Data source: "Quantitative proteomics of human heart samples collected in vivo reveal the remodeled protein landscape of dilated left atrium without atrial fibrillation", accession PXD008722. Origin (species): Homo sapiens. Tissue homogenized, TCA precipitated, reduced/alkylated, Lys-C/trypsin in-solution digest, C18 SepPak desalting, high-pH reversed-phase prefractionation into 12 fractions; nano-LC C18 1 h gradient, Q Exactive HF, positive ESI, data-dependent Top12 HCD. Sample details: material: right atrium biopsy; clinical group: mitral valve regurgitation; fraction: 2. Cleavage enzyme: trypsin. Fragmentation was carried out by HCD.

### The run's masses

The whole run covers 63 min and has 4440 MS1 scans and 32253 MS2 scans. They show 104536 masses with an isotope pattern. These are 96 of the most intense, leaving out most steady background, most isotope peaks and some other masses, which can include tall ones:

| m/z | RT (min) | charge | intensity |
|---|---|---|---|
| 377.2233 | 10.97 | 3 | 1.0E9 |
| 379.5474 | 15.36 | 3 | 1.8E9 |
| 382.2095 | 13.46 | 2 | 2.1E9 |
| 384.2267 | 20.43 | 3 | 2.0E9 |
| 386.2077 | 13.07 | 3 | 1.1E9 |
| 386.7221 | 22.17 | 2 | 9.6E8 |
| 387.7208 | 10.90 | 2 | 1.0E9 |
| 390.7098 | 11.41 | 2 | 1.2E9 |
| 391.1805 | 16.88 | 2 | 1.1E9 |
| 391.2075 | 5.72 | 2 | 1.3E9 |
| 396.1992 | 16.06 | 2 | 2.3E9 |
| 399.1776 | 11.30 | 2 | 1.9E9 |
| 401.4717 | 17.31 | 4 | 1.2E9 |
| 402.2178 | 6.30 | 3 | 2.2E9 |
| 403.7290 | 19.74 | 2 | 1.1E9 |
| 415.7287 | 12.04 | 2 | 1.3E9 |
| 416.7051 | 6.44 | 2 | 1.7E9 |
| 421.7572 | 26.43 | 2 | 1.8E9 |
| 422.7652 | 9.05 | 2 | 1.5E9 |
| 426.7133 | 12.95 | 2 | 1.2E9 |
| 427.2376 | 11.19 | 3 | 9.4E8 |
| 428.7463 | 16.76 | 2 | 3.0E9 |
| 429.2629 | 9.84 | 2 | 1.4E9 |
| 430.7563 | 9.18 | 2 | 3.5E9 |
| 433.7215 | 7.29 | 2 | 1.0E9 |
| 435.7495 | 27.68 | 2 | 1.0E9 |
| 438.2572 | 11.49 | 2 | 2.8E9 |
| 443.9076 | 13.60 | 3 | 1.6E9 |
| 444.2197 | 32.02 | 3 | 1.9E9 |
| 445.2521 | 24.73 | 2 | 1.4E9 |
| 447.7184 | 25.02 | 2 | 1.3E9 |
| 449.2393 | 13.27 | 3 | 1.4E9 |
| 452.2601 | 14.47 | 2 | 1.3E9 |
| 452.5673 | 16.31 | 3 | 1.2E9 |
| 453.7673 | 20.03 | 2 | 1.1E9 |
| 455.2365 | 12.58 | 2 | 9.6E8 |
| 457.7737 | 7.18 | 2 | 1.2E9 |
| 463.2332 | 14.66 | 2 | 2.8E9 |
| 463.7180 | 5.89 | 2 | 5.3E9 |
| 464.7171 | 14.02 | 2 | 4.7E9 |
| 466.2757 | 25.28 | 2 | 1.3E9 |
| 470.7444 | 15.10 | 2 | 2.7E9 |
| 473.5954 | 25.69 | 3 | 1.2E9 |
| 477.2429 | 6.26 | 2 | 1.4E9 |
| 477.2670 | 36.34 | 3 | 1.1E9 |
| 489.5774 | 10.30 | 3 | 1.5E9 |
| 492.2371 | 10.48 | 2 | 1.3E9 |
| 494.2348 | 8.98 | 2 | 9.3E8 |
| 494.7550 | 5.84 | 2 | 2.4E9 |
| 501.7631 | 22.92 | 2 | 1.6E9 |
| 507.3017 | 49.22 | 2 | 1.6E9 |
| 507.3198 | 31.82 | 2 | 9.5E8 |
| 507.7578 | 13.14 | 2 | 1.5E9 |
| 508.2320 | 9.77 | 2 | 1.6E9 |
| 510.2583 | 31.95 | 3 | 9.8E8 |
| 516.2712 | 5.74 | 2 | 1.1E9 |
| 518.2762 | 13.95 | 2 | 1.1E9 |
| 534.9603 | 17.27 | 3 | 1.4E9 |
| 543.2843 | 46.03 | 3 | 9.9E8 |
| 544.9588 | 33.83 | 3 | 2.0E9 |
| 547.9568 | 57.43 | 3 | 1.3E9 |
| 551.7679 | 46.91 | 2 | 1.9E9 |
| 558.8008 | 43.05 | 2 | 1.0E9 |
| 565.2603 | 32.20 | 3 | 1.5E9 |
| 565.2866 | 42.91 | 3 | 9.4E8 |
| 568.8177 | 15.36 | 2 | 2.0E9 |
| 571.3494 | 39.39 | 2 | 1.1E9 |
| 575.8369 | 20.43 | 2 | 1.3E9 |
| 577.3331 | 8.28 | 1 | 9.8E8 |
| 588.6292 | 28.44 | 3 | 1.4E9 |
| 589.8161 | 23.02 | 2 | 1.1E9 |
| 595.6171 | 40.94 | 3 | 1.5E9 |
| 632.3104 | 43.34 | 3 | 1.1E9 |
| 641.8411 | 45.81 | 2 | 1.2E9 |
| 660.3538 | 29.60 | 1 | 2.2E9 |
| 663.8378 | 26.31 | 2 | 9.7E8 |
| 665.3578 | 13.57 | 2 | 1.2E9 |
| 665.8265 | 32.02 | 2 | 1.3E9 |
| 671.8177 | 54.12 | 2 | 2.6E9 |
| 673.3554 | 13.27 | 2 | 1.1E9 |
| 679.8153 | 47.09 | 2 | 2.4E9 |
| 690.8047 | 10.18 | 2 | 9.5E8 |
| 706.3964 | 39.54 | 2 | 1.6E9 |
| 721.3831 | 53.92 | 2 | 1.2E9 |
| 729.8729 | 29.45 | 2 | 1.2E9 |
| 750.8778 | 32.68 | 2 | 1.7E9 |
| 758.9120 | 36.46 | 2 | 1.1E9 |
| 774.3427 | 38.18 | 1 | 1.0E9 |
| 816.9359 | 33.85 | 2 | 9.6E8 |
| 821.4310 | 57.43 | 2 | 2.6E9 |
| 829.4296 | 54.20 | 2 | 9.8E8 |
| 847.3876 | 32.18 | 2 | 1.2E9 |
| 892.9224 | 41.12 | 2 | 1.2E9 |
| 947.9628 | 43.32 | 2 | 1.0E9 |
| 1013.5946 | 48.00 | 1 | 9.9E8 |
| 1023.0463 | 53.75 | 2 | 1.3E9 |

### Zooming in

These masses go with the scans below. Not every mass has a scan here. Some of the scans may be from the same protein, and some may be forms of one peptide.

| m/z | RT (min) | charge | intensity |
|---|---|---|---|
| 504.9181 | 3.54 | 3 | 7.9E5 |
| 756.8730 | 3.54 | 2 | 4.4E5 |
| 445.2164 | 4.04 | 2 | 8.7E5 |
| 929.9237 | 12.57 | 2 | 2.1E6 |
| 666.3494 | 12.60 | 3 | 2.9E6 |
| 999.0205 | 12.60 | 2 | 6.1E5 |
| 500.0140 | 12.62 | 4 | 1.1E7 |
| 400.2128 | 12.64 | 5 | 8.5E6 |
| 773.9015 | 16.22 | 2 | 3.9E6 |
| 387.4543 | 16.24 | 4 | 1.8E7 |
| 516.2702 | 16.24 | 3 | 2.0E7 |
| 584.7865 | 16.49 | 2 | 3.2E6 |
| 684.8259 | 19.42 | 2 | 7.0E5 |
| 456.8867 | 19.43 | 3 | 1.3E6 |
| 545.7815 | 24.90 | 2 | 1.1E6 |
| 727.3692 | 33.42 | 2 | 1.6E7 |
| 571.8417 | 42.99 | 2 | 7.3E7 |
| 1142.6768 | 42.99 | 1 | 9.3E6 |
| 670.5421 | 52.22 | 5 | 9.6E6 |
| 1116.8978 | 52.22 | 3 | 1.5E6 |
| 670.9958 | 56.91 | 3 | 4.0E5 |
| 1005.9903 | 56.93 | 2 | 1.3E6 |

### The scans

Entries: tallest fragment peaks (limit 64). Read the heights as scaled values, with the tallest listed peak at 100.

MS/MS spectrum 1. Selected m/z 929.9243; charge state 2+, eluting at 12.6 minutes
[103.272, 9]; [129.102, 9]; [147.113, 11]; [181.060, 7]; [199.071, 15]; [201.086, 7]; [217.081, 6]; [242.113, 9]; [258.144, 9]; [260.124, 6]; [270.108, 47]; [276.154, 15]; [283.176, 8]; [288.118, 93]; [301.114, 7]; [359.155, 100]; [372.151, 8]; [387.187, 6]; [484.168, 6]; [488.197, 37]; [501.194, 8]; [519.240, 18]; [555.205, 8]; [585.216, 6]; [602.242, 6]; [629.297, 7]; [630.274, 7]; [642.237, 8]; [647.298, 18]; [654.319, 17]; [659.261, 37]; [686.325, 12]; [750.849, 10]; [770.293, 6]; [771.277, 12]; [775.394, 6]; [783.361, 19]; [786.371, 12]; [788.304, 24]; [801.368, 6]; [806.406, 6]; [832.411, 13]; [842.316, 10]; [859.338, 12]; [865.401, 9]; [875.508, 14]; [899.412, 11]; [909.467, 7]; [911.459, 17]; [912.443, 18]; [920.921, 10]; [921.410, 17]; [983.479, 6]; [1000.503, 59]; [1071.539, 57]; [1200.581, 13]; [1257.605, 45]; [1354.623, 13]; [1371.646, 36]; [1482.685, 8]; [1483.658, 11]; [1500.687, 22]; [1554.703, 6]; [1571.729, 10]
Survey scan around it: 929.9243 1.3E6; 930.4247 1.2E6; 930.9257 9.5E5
Proposed peptide: [Acetyl]-SSAAENGEAAPGKQNEEK
Chance of being right: 99%
Matched peaks:
359.155  b4
288.118  b3
1000.503  y9
1071.539  y10
270.108  b3-H2O
1257.605  y12
659.261  b7
488.197  b5
1371.646  y13
788.304  b8
1500.687  y14
912.443  y8-NH3
647.298  y5
519.240  y4
921.410  parent-NH3 2+
654.319  int PGKQNE
911.459  y8-H2O
276.154  y2
199.071  b2-H2O
1200.581  y11
1354.623  y13-NH3
832.411  y7
859.338  b9
686.325  y13 2+
786.371  y15 2+
771.277  b8-NH3
1483.658  y14-NH3
147.113  y1
750.849  y14 2+
842.316  b9-NH3
920.921  parent-H2O 2+
1571.729  y15
129.102  y1-H2O
258.144  y2-H2O
865.401  y17 2+
501.194  int QNEE
283.176  int PGK
642.237  b7-NH3
1482.685  y14-H2O
372.151  int QNE
201.086  int AE
301.114  int ENG
630.274  y5-NH3
1554.703  y15-NH3
775.394  y6
217.081  b2
260.124  a3
602.242  b6
983.479  y9-NH3
387.187  y3-H2O
770.293  b8-H2O
585.216  b6-NH3

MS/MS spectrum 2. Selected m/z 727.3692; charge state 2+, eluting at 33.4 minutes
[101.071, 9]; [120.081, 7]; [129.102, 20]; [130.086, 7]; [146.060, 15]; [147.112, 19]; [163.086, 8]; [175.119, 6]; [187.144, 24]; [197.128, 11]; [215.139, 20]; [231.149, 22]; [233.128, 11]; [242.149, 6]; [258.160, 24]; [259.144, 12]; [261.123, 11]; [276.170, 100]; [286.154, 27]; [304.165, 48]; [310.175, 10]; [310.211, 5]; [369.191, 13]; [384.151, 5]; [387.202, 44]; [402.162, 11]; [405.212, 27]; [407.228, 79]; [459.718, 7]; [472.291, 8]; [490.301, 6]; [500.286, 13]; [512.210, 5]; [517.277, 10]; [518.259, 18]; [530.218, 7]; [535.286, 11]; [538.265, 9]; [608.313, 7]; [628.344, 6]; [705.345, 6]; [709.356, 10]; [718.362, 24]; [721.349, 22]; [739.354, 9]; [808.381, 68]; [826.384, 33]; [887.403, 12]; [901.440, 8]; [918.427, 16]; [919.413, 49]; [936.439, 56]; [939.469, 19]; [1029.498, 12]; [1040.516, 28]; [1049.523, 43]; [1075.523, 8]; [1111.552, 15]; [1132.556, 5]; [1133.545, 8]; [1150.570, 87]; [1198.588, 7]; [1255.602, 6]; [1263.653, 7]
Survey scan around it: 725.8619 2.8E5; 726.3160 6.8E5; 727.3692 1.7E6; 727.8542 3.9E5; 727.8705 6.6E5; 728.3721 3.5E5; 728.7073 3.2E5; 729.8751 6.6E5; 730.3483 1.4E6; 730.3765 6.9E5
Proposed peptide: W[Trp->Kynurenin]LTIQSGEQPYK
Chance of being right: 90%
Matched peaks:
276.170  a2
1150.570  y10
407.228  y3
808.381  y7
936.439  y8
919.413  y8-NH3
304.165  b2
387.202  b3-H2O
1049.523  y9
286.154  b2-H2O
405.212  b3
718.362  parent-H2O 2+
187.144  int LT-CO
721.349  y6
129.102  y1-H2O
215.139  int LT
147.112  y1
518.259  y4-NH3
918.427  y8-H2O
500.286  b4-H2O
1029.498  b9-H2O
233.128  int PY-CO
197.128  int LT-H2O
402.162  int QSGE
261.123  int PY
535.286  y4
310.175  y2
517.277  y4-H2O
101.071  imm(Q)
1133.545  y10-NH3
163.086  a1
901.440  b8-H2O
459.718  y8-H2O 2+
130.086  y1-NH3
1263.653  y11
242.149  int IQ
628.344  b5-H2O
1132.556  y10-H2O

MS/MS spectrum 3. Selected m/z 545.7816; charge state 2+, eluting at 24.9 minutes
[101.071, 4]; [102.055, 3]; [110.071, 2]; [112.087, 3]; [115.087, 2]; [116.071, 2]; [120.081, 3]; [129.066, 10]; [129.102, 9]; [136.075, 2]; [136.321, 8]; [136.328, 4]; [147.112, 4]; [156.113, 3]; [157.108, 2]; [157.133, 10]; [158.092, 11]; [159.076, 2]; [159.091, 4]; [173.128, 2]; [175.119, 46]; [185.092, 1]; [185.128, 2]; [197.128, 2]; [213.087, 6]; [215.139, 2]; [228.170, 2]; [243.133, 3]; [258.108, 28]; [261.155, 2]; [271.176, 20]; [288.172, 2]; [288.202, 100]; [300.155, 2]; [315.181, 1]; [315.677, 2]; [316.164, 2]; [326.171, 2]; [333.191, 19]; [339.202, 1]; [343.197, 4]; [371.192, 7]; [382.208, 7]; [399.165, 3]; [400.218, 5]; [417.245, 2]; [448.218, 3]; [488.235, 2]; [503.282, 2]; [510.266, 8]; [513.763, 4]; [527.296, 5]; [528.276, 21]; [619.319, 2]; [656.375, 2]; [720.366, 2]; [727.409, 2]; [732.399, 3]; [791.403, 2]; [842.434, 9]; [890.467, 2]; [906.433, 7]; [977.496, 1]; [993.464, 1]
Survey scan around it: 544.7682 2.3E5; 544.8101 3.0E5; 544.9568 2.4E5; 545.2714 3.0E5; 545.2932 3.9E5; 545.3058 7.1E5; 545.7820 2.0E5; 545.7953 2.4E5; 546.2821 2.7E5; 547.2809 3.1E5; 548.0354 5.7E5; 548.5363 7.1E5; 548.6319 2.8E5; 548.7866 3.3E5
Proposed peptide: AIDATLM[Oxidation]SPR
Chance of being right: 98%
Matched peaks:
175.119  y1
158.092  y1-NH3
157.133  a2
842.434  y8-CH4SO
510.266  y9 2+
371.192  b4
906.433  y8
343.197  a4
112.087  imm(R-NH3)
300.155  b3
720.366  y6
157.108  y1-H2O
185.128  b2
619.319  y5
727.409  y7-CH4SO
791.403  y7
656.375  y6-CH4SO

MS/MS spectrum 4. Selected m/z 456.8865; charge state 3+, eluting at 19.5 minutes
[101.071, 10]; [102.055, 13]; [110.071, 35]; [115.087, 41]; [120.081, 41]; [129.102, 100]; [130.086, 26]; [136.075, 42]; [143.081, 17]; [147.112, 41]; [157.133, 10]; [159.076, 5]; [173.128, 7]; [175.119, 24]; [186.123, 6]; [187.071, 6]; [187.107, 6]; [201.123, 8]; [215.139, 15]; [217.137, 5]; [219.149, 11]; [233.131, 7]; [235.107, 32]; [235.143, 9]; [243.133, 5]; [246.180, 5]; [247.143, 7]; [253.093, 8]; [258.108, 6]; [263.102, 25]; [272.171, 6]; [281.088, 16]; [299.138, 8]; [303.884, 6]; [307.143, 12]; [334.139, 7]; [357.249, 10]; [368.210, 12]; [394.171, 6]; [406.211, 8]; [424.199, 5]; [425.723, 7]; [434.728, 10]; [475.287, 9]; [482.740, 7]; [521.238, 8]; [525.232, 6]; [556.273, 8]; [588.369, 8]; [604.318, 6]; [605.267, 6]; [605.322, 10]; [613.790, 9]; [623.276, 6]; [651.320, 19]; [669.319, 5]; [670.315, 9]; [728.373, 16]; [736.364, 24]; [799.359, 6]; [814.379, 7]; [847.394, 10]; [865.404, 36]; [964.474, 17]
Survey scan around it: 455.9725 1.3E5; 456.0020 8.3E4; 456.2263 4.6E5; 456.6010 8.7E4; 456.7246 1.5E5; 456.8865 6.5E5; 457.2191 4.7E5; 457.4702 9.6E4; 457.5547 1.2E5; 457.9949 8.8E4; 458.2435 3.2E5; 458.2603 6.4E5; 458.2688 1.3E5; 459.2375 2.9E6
Proposed peptide: AADFVESKDVC[Carbamidomethyl]K
Chance of being right: 99%
Matched peaks:
129.102  y1-H2O
120.081  imm(F)
115.087  a2
147.112  y1
865.404  y7
130.086  y1-NH3
736.364  y6
143.081  b2
964.474  y8
102.055  imm(E)
307.143  y2
847.394  y7-H2O
613.790  y10 2+
406.211  y3
556.273  y9 2+
521.238  y4
482.740  y8 2+
334.139  int ADF
258.108  b3
424.199  y7-H2O 2+

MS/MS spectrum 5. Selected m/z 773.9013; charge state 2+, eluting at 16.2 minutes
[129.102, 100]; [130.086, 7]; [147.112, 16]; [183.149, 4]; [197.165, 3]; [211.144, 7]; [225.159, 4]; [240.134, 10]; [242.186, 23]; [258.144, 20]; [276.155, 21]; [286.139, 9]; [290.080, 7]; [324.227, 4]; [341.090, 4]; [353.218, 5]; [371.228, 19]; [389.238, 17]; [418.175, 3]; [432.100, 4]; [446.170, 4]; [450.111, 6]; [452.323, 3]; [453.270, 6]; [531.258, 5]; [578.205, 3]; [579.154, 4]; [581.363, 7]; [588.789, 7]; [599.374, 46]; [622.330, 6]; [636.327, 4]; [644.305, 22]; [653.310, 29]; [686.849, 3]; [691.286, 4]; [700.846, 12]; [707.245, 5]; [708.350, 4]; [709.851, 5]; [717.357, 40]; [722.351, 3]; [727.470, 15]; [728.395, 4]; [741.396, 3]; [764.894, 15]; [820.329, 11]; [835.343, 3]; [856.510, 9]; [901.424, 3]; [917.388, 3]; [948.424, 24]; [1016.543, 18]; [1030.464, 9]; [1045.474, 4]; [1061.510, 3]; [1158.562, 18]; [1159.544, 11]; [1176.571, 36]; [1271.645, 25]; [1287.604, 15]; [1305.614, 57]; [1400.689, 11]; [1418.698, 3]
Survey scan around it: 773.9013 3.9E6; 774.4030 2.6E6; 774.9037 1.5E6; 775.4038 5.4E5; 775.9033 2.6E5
Proposed peptide: LKEC[Carbamidomethyl]C[Carbamidomethyl]EKPLLEK
Chance of being right: 99%
Matched peaks:
129.102  y1-H2O
1305.614  y10
599.374  y5
717.357  y11 2+
1176.571  y9
653.310  y10 2+
1271.645  b10
948.424  b7
242.186  b2
644.305  y10-H2O 2+
276.155  y2
258.144  y2-H2O
371.228  b3
1158.562  b9
1016.543  y8
389.238  y3
147.112  y1
727.470  y6
1287.604  y10-H2O
764.894  parent-H2O 2+
700.846  b11 2+
1159.544  y9-NH3
820.329  b6
1400.689  b11
856.510  y7
581.363  y5-H2O
130.086  y1-NH3
211.144  int PL
290.080  int EC[Carbamidomethyl]
588.789  y9 2+
453.270  int PLLE
450.111  int EC[Carbamidomethyl]C[Carbamidomethyl]
531.258  b4
353.218  b3-H2O
183.149  int PL-CO
579.154  int EC[Carbamidomethyl]C[Carbamidomethyl]E
636.327  b10 2+
324.227  int PLL
708.350  y11-H2O 2+
225.159  b2-NH3
432.100  int EC[Carbamidomethyl]C[Carbamidomethyl]-H2O
1045.474  b8
691.286  b5
452.323  int KPLL
418.175  int KEC[Carbamidomethyl]
578.205  int KEC[Carbamidomethyl]C[Carbamidomethyl]

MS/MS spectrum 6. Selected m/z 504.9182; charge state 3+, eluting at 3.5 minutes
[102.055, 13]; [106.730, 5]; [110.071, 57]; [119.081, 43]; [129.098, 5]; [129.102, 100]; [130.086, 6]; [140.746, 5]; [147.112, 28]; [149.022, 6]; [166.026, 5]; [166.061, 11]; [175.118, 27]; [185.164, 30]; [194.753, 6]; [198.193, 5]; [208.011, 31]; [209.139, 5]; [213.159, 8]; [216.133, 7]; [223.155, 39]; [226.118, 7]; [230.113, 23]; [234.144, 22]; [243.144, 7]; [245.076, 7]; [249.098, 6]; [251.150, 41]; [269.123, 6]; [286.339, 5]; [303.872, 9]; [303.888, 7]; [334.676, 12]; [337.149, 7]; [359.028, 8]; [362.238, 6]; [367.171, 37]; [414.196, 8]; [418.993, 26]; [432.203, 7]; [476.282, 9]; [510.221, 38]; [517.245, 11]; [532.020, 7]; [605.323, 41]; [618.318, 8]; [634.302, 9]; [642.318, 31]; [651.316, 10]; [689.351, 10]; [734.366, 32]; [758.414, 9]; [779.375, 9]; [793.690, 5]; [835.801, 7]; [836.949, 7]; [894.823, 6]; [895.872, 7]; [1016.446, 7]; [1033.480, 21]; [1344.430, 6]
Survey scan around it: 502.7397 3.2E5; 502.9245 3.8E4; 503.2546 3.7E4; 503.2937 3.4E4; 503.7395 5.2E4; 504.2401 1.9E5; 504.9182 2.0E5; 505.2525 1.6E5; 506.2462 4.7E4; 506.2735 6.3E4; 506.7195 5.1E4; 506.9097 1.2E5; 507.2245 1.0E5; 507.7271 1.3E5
Proposed peptide: TQHIGNQEENKSK
Chance of being right: 99%
Matched peaks:
129.102  y1-H2O
110.071  imm(H)
605.323  y5
251.150  int HI
223.155  int HI-CO
367.171  b3
734.366  y6
642.318  y11 2+
147.112  y1
230.113  b2
234.144  y2
1033.480  y9
102.055  imm(E)
517.245  y9 2+
651.316  b6
779.375  b7
476.282  y4
216.133  y2-H2O
243.144  int NK
130.086  y1-NH3
362.238  y3

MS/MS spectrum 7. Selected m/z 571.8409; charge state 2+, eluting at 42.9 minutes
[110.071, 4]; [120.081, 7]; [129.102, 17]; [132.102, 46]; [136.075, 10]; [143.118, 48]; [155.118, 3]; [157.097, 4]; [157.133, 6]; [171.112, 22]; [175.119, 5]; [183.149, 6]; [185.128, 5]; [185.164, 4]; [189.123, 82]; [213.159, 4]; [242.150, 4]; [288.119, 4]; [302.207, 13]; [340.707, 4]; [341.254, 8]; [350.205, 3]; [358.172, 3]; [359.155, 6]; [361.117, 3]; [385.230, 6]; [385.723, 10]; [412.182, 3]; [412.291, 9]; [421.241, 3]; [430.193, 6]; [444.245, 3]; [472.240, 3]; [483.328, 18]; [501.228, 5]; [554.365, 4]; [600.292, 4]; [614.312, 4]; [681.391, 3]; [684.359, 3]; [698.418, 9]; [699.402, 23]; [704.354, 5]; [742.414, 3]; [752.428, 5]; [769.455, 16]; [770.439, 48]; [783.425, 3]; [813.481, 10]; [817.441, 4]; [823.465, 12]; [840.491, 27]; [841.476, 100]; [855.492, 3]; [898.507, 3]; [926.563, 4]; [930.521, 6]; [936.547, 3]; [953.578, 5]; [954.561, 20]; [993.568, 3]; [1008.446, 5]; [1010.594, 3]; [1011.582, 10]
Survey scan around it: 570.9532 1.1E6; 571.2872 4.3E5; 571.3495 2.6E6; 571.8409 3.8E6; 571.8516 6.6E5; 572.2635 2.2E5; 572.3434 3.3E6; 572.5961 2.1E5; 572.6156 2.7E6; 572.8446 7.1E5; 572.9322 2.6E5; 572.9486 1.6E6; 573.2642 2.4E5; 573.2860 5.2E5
Proposed peptide: KLVAASQ[Deamidated]AALGL
Chance of being right: 98%
Matched peaks:
841.476  b9
189.123  y2
770.439  b8
132.102  y1
699.402  b7
171.112  y2-H2O
954.561  b10
483.328  b5
302.207  y3
823.465  b9-H2O
1011.582  b11
813.481  a9
385.723  b8 2+
412.291  b4
341.254  b3
359.155  int AASQ[Deamidated]
157.133  int AL-CO
752.428  b8-H2O
185.128  int AL
288.119  int ASQ[Deamidated]
926.563  a10
213.159  int LV
185.164  int LV-CO
242.150  int VAA
350.205  b7 2+
936.547  b10-H2O
681.391  b7-H2O
421.241  b9 2+
993.568  b11-H2O

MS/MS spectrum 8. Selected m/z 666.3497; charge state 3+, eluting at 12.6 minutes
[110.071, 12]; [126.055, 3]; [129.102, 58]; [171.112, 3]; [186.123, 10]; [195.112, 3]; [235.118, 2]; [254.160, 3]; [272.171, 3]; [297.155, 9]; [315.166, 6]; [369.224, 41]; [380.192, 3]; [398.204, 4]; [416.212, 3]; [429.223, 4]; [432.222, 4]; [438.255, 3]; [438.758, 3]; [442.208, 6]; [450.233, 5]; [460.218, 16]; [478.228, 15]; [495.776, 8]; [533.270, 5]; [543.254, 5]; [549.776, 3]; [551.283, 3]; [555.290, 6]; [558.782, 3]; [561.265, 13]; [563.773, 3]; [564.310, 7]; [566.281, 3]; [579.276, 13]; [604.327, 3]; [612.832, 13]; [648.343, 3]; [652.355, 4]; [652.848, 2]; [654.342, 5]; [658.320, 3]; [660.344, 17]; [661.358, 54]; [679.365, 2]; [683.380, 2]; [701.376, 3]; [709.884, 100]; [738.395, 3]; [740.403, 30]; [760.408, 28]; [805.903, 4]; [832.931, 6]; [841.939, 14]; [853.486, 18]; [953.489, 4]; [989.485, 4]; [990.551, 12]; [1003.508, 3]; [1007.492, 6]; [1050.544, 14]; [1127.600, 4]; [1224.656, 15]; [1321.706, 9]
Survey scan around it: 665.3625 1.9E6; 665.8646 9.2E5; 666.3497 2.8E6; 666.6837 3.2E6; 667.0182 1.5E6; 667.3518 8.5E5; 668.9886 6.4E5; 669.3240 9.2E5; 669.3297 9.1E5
Proposed peptide: EGKYTPPPHHIGKGEPRP
Chance of being right: 99%
Matched peaks:
709.884  y13 2+
661.358  y12 2+
369.224  y3
740.403  y7
760.408  y14 2+
853.486  y8
660.344  parent-H2O 3+
460.218  b4-H2O
1224.656  y11
478.228  b4
841.939  y15 2+
612.832  y11 2+
561.265  b5-H2O
579.276  b5
110.071  imm(H)
990.551  y9
186.123  int GK
297.155  b3-H2O
1321.706  y12
495.776  y9 2+
564.310  y10 2+
832.931  y15-H2O 2+
315.166  b3
1007.492  b9
555.290  y5
450.233  a4
989.485  b9-H2O
652.355  y12-H2O 2+
805.903  b15-H2O 2+
1127.600  y10
429.223  int PPPH
563.773  b10-H2O 2+
254.160  y2-H2O
272.171  y2
195.112  int PP
701.376  y13-NH3 2+
566.281  int PPPHH
551.283  a5
171.112  int IG
604.327  y16 3+
658.320  b6-H2O
652.848  y12-NH3 2+
679.365  int PPPHHI
235.118  int PH
683.380  y6

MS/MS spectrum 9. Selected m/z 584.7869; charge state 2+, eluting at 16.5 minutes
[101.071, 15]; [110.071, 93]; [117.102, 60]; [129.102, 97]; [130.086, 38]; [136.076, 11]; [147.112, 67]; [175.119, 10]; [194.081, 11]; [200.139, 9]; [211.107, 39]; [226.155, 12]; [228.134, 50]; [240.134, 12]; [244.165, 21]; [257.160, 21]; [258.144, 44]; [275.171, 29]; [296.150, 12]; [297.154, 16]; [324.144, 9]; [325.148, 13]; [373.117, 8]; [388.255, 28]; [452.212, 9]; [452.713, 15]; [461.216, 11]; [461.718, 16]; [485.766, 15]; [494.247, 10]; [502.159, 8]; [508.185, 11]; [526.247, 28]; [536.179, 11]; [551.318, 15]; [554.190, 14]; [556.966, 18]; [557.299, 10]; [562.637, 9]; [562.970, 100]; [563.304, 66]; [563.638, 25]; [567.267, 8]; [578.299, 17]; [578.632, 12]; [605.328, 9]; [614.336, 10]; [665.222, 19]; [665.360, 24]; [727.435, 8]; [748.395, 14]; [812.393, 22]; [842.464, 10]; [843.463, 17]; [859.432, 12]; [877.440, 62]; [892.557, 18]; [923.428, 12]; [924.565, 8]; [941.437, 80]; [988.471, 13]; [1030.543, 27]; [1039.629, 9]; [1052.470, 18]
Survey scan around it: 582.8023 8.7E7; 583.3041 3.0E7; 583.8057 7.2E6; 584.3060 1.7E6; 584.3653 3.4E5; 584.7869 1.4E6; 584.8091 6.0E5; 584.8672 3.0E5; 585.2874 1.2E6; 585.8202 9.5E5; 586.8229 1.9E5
Proposed peptide: VQEM[Oxidation]NYIQK
Chance of being right: 99%
Matched peaks:
129.102  y1-H2O
941.437  y7
147.112  y1
877.440  y7-CH4SO
228.134  b2
258.144  y2-NH3
211.107  b2-NH3
130.086  y1-NH3
275.171  y2
388.255  y3
526.247  y8-H2O 2+
665.360  y5
812.393  y6
257.160  y2-H2O
1052.470  y8-NH3
101.071  imm(Q)
551.318  y4
748.395  y6-CH4SO
554.190  int EM[Oxidation]NY
923.428  y7-H2O
136.076  imm(Y)
200.139  a2

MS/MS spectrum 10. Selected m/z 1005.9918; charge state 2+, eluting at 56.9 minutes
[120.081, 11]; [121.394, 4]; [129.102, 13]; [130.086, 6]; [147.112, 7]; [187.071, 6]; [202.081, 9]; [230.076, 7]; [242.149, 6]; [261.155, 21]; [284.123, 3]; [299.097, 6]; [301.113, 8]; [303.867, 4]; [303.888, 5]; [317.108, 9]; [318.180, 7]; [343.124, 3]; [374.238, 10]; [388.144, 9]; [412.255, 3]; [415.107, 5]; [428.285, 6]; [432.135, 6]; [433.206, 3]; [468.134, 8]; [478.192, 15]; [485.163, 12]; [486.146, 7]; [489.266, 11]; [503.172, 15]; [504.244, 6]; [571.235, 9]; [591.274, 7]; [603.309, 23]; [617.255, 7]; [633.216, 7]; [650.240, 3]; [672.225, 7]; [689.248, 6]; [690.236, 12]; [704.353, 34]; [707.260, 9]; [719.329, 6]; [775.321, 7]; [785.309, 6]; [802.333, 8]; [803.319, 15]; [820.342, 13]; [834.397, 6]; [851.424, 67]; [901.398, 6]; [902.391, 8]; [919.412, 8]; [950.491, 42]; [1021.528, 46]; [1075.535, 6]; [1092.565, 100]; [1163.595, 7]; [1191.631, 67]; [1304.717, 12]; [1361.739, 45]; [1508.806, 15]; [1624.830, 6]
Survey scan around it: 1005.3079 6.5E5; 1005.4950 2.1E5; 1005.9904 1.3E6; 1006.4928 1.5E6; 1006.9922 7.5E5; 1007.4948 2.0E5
Proposed peptide: AN[Deamidated]NSDFGLVAAVFTNDINK
Chance of being right: 95%
Matched peaks:
1092.565  y10
1191.631  y11
851.424  y7
1021.528  y9
1361.739  y13
950.491  y8
704.353  y6
603.309  y5
261.155  y2
803.319  b8-NH3
478.192  int FTND
503.172  b5
1508.806  y14
820.342  b8
129.102  y1-H2O
690.236  b7-NH3
1304.717  y12
485.163  b5-H2O
489.266  y4
120.081  imm(F)
374.238  y3
317.108  int N[Deamidated]NS
202.081  int NS
388.144  b4
707.260  b7
919.412  b9
301.113  b3
802.333  b8-H2O
902.391  b9-NH3
318.180  int FGL
230.076  int N[Deamidated]N
147.112  y1
486.146  b5-NH3
633.216  b6-NH3
1075.535  y10-NH3
901.398  b9-H2O
242.149  int VAA
834.397  y7-NH3
299.097  int N[Deamidated]NS-H2O
187.071  b2
689.248  b7-H2O
130.086  y1-NH3
432.135  int N[Deamidated]NSD
433.206  int DFGL
650.240  b6

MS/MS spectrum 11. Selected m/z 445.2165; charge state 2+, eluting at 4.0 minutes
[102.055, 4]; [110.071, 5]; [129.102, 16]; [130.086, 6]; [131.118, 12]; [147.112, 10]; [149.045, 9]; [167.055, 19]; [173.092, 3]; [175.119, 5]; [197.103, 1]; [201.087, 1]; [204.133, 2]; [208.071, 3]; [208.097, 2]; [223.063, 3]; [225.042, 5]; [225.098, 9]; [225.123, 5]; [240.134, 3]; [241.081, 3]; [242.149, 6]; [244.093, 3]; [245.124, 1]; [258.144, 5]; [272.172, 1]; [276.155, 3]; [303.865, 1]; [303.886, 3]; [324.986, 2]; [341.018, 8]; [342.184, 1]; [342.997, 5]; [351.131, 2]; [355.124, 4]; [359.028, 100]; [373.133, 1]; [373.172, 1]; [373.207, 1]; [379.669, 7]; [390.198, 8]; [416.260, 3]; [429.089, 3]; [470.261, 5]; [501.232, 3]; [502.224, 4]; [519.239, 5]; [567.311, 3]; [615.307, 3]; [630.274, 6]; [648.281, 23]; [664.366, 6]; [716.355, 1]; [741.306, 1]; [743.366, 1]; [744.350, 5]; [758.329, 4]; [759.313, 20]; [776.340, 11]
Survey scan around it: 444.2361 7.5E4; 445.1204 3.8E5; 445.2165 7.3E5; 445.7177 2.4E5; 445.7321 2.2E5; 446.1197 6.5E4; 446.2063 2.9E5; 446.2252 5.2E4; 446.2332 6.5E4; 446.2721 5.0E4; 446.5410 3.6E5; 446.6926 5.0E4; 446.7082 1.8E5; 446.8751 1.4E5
Proposed peptide: LQEENEK
Chance of being right: 99%
Matched peaks:
648.281  y5
759.313  y6-NH3
129.102  y1-H2O
776.340  y6
147.112  y1
390.198  y3
379.669  y6-H2O 2+
130.086  y1-NH3
630.274  y5-H2O
242.149  b2
258.144  y2-H2O
519.239  y4
225.123  b2-NH3
102.055  imm(E)
355.124  int EEN-H2O
758.329  y6-H2O
276.155  y2
501.232  y4-H2O
373.133  int EEN
373.172  y3-NH3

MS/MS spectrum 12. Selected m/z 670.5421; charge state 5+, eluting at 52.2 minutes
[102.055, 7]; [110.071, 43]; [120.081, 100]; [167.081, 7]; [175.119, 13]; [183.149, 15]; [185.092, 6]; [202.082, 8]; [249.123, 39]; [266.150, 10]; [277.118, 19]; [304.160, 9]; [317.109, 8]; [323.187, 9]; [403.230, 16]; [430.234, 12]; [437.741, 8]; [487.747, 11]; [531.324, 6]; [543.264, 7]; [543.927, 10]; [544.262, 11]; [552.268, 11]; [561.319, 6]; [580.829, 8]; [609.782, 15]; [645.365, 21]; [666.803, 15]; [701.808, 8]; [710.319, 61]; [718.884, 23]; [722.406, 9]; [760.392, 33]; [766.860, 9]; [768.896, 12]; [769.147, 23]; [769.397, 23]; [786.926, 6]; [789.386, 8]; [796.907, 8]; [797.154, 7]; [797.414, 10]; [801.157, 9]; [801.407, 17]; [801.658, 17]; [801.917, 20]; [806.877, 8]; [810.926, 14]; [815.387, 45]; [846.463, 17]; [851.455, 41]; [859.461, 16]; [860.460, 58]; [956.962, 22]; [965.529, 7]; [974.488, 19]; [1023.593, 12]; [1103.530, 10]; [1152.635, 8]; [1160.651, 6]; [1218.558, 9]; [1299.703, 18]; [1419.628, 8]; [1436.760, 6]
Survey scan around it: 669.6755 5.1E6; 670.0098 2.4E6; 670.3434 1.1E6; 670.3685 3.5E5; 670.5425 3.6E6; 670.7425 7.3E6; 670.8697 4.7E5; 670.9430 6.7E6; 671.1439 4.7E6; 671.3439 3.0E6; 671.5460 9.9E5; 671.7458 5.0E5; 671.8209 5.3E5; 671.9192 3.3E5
Proposed peptide: FENLREIGNLLHPSVPISNDEDVDNKVER
Chance of being right: 99%
Matched peaks:
120.081  imm(F)
710.319  y12 2+
860.460  b15 2+
815.387  y14 2+
110.071  imm(H)
851.455  b15-H2O 2+
249.123  a2
760.392  y6
718.884  b12 2+
956.962  y17 2+
645.365  y5
801.917  b14-H2O 2+
974.488  y8
277.118  b2
1299.703  b11
403.230  y3
859.461  y7
666.803  y11 2+
609.782  y10 2+
810.926  b14 2+
175.119  y1
430.234  y7 2+
544.262  y14 3+ M+1
487.747  y8 2+
552.268  y9 2+
543.927  y14 3+
1103.530  y9
304.160  y2
323.187  y5 2+
766.860  y13 2+
1218.558  y10
789.386  b6
701.808  y12-NH3 2+
806.877  y14-NH3 2+
1419.628  y12
317.109  int SND
202.082  int SN
102.055  imm(E)
543.264  y9-H2O 2+
167.081  int PS-H2O
965.529  b17 2+
185.092  int PS
1436.760  b12
531.324  y4

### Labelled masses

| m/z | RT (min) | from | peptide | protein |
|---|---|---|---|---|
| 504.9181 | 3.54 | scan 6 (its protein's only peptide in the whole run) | TQHIGNQEENKSK | PTPRC (rests on one peptide) |
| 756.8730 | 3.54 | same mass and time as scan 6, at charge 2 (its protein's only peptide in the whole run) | TQHIGNQEENKSK | PTPRC (rests on one peptide) |
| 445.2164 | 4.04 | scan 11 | LQEENEK | CGNL1 (or a close relative) |
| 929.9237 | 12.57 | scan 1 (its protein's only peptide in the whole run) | [Acetyl]-SSAAENGEAAPGKQNEEK | PIP5K1B (rests on one peptide) |
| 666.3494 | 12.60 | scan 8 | EGKYTPPPHHIGKGEPRP | NDUFS5 |
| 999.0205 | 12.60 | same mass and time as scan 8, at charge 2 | EGKYTPPPHHIGKGEPRP | NDUFS5 |
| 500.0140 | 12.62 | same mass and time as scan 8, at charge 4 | EGKYTPPPHHIGKGEPRP | NDUFS5 |
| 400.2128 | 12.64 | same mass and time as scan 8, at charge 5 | EGKYTPPPHHIGKGEPRP | NDUFS5 |
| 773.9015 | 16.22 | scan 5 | LKEC[Carbamidomethyl]C[Carbamidomethyl]EKPLLEK | ALB |
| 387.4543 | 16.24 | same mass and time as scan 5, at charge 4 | LKEC[Carbamidomethyl]C[Carbamidomethyl]EKPLLEK | ALB |
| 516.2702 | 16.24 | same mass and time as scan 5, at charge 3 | LKEC[Carbamidomethyl]C[Carbamidomethyl]EKPLLEK | ALB |
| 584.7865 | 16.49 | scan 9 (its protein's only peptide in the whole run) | VQEM[Oxidation]NYIQK | ACSL4 (rests on one peptide) |
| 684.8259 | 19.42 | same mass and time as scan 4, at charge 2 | AADFVESKDVC[Carbamidomethyl]K | ALB |
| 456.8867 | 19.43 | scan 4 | AADFVESKDVC[Carbamidomethyl]K | ALB |
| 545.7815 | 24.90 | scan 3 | AIDATLM[Oxidation]SPR | TENM2 |
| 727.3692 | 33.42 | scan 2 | W[Trp->Kynurenin]LTIQSGEQPYK | NDUFS5 |
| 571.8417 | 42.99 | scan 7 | KLVAASQ[Deamidated]AALGL | ALB |
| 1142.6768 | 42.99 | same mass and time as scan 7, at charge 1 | KLVAASQ[Deamidated]AALGL | ALB |
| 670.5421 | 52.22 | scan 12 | FENLREIGNLLHPSVPISNDEDVDNKVER | SARS1 |
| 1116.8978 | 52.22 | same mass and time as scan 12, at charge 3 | FENLREIGNLLHPSVPISNDEDVDNKVER | SARS1 |
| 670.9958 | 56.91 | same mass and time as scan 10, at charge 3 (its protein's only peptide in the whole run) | AN[Deamidated]NSDFGLVAAVFTNDINK | ALDH1A2 (rests on one peptide) |
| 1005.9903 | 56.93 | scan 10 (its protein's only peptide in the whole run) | AN[Deamidated]NSDFGLVAAVFTNDINK | ALDH1A2 (rests on one peptide) |

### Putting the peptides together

- Scans 2 and 8: 2 peptides of NADH dehydrogenase [ubiquinone] iron-sulfur protein 5 (NDUFS5, O43920). These scans cover residues 17-28 and 89-106 of its 106 residues.
- Scans 4, 5 and 7: 3 peptides of Albumin (ALB, P02768). These scans cover residues 299-310, 330-341 and 598-609 of its 609 residues.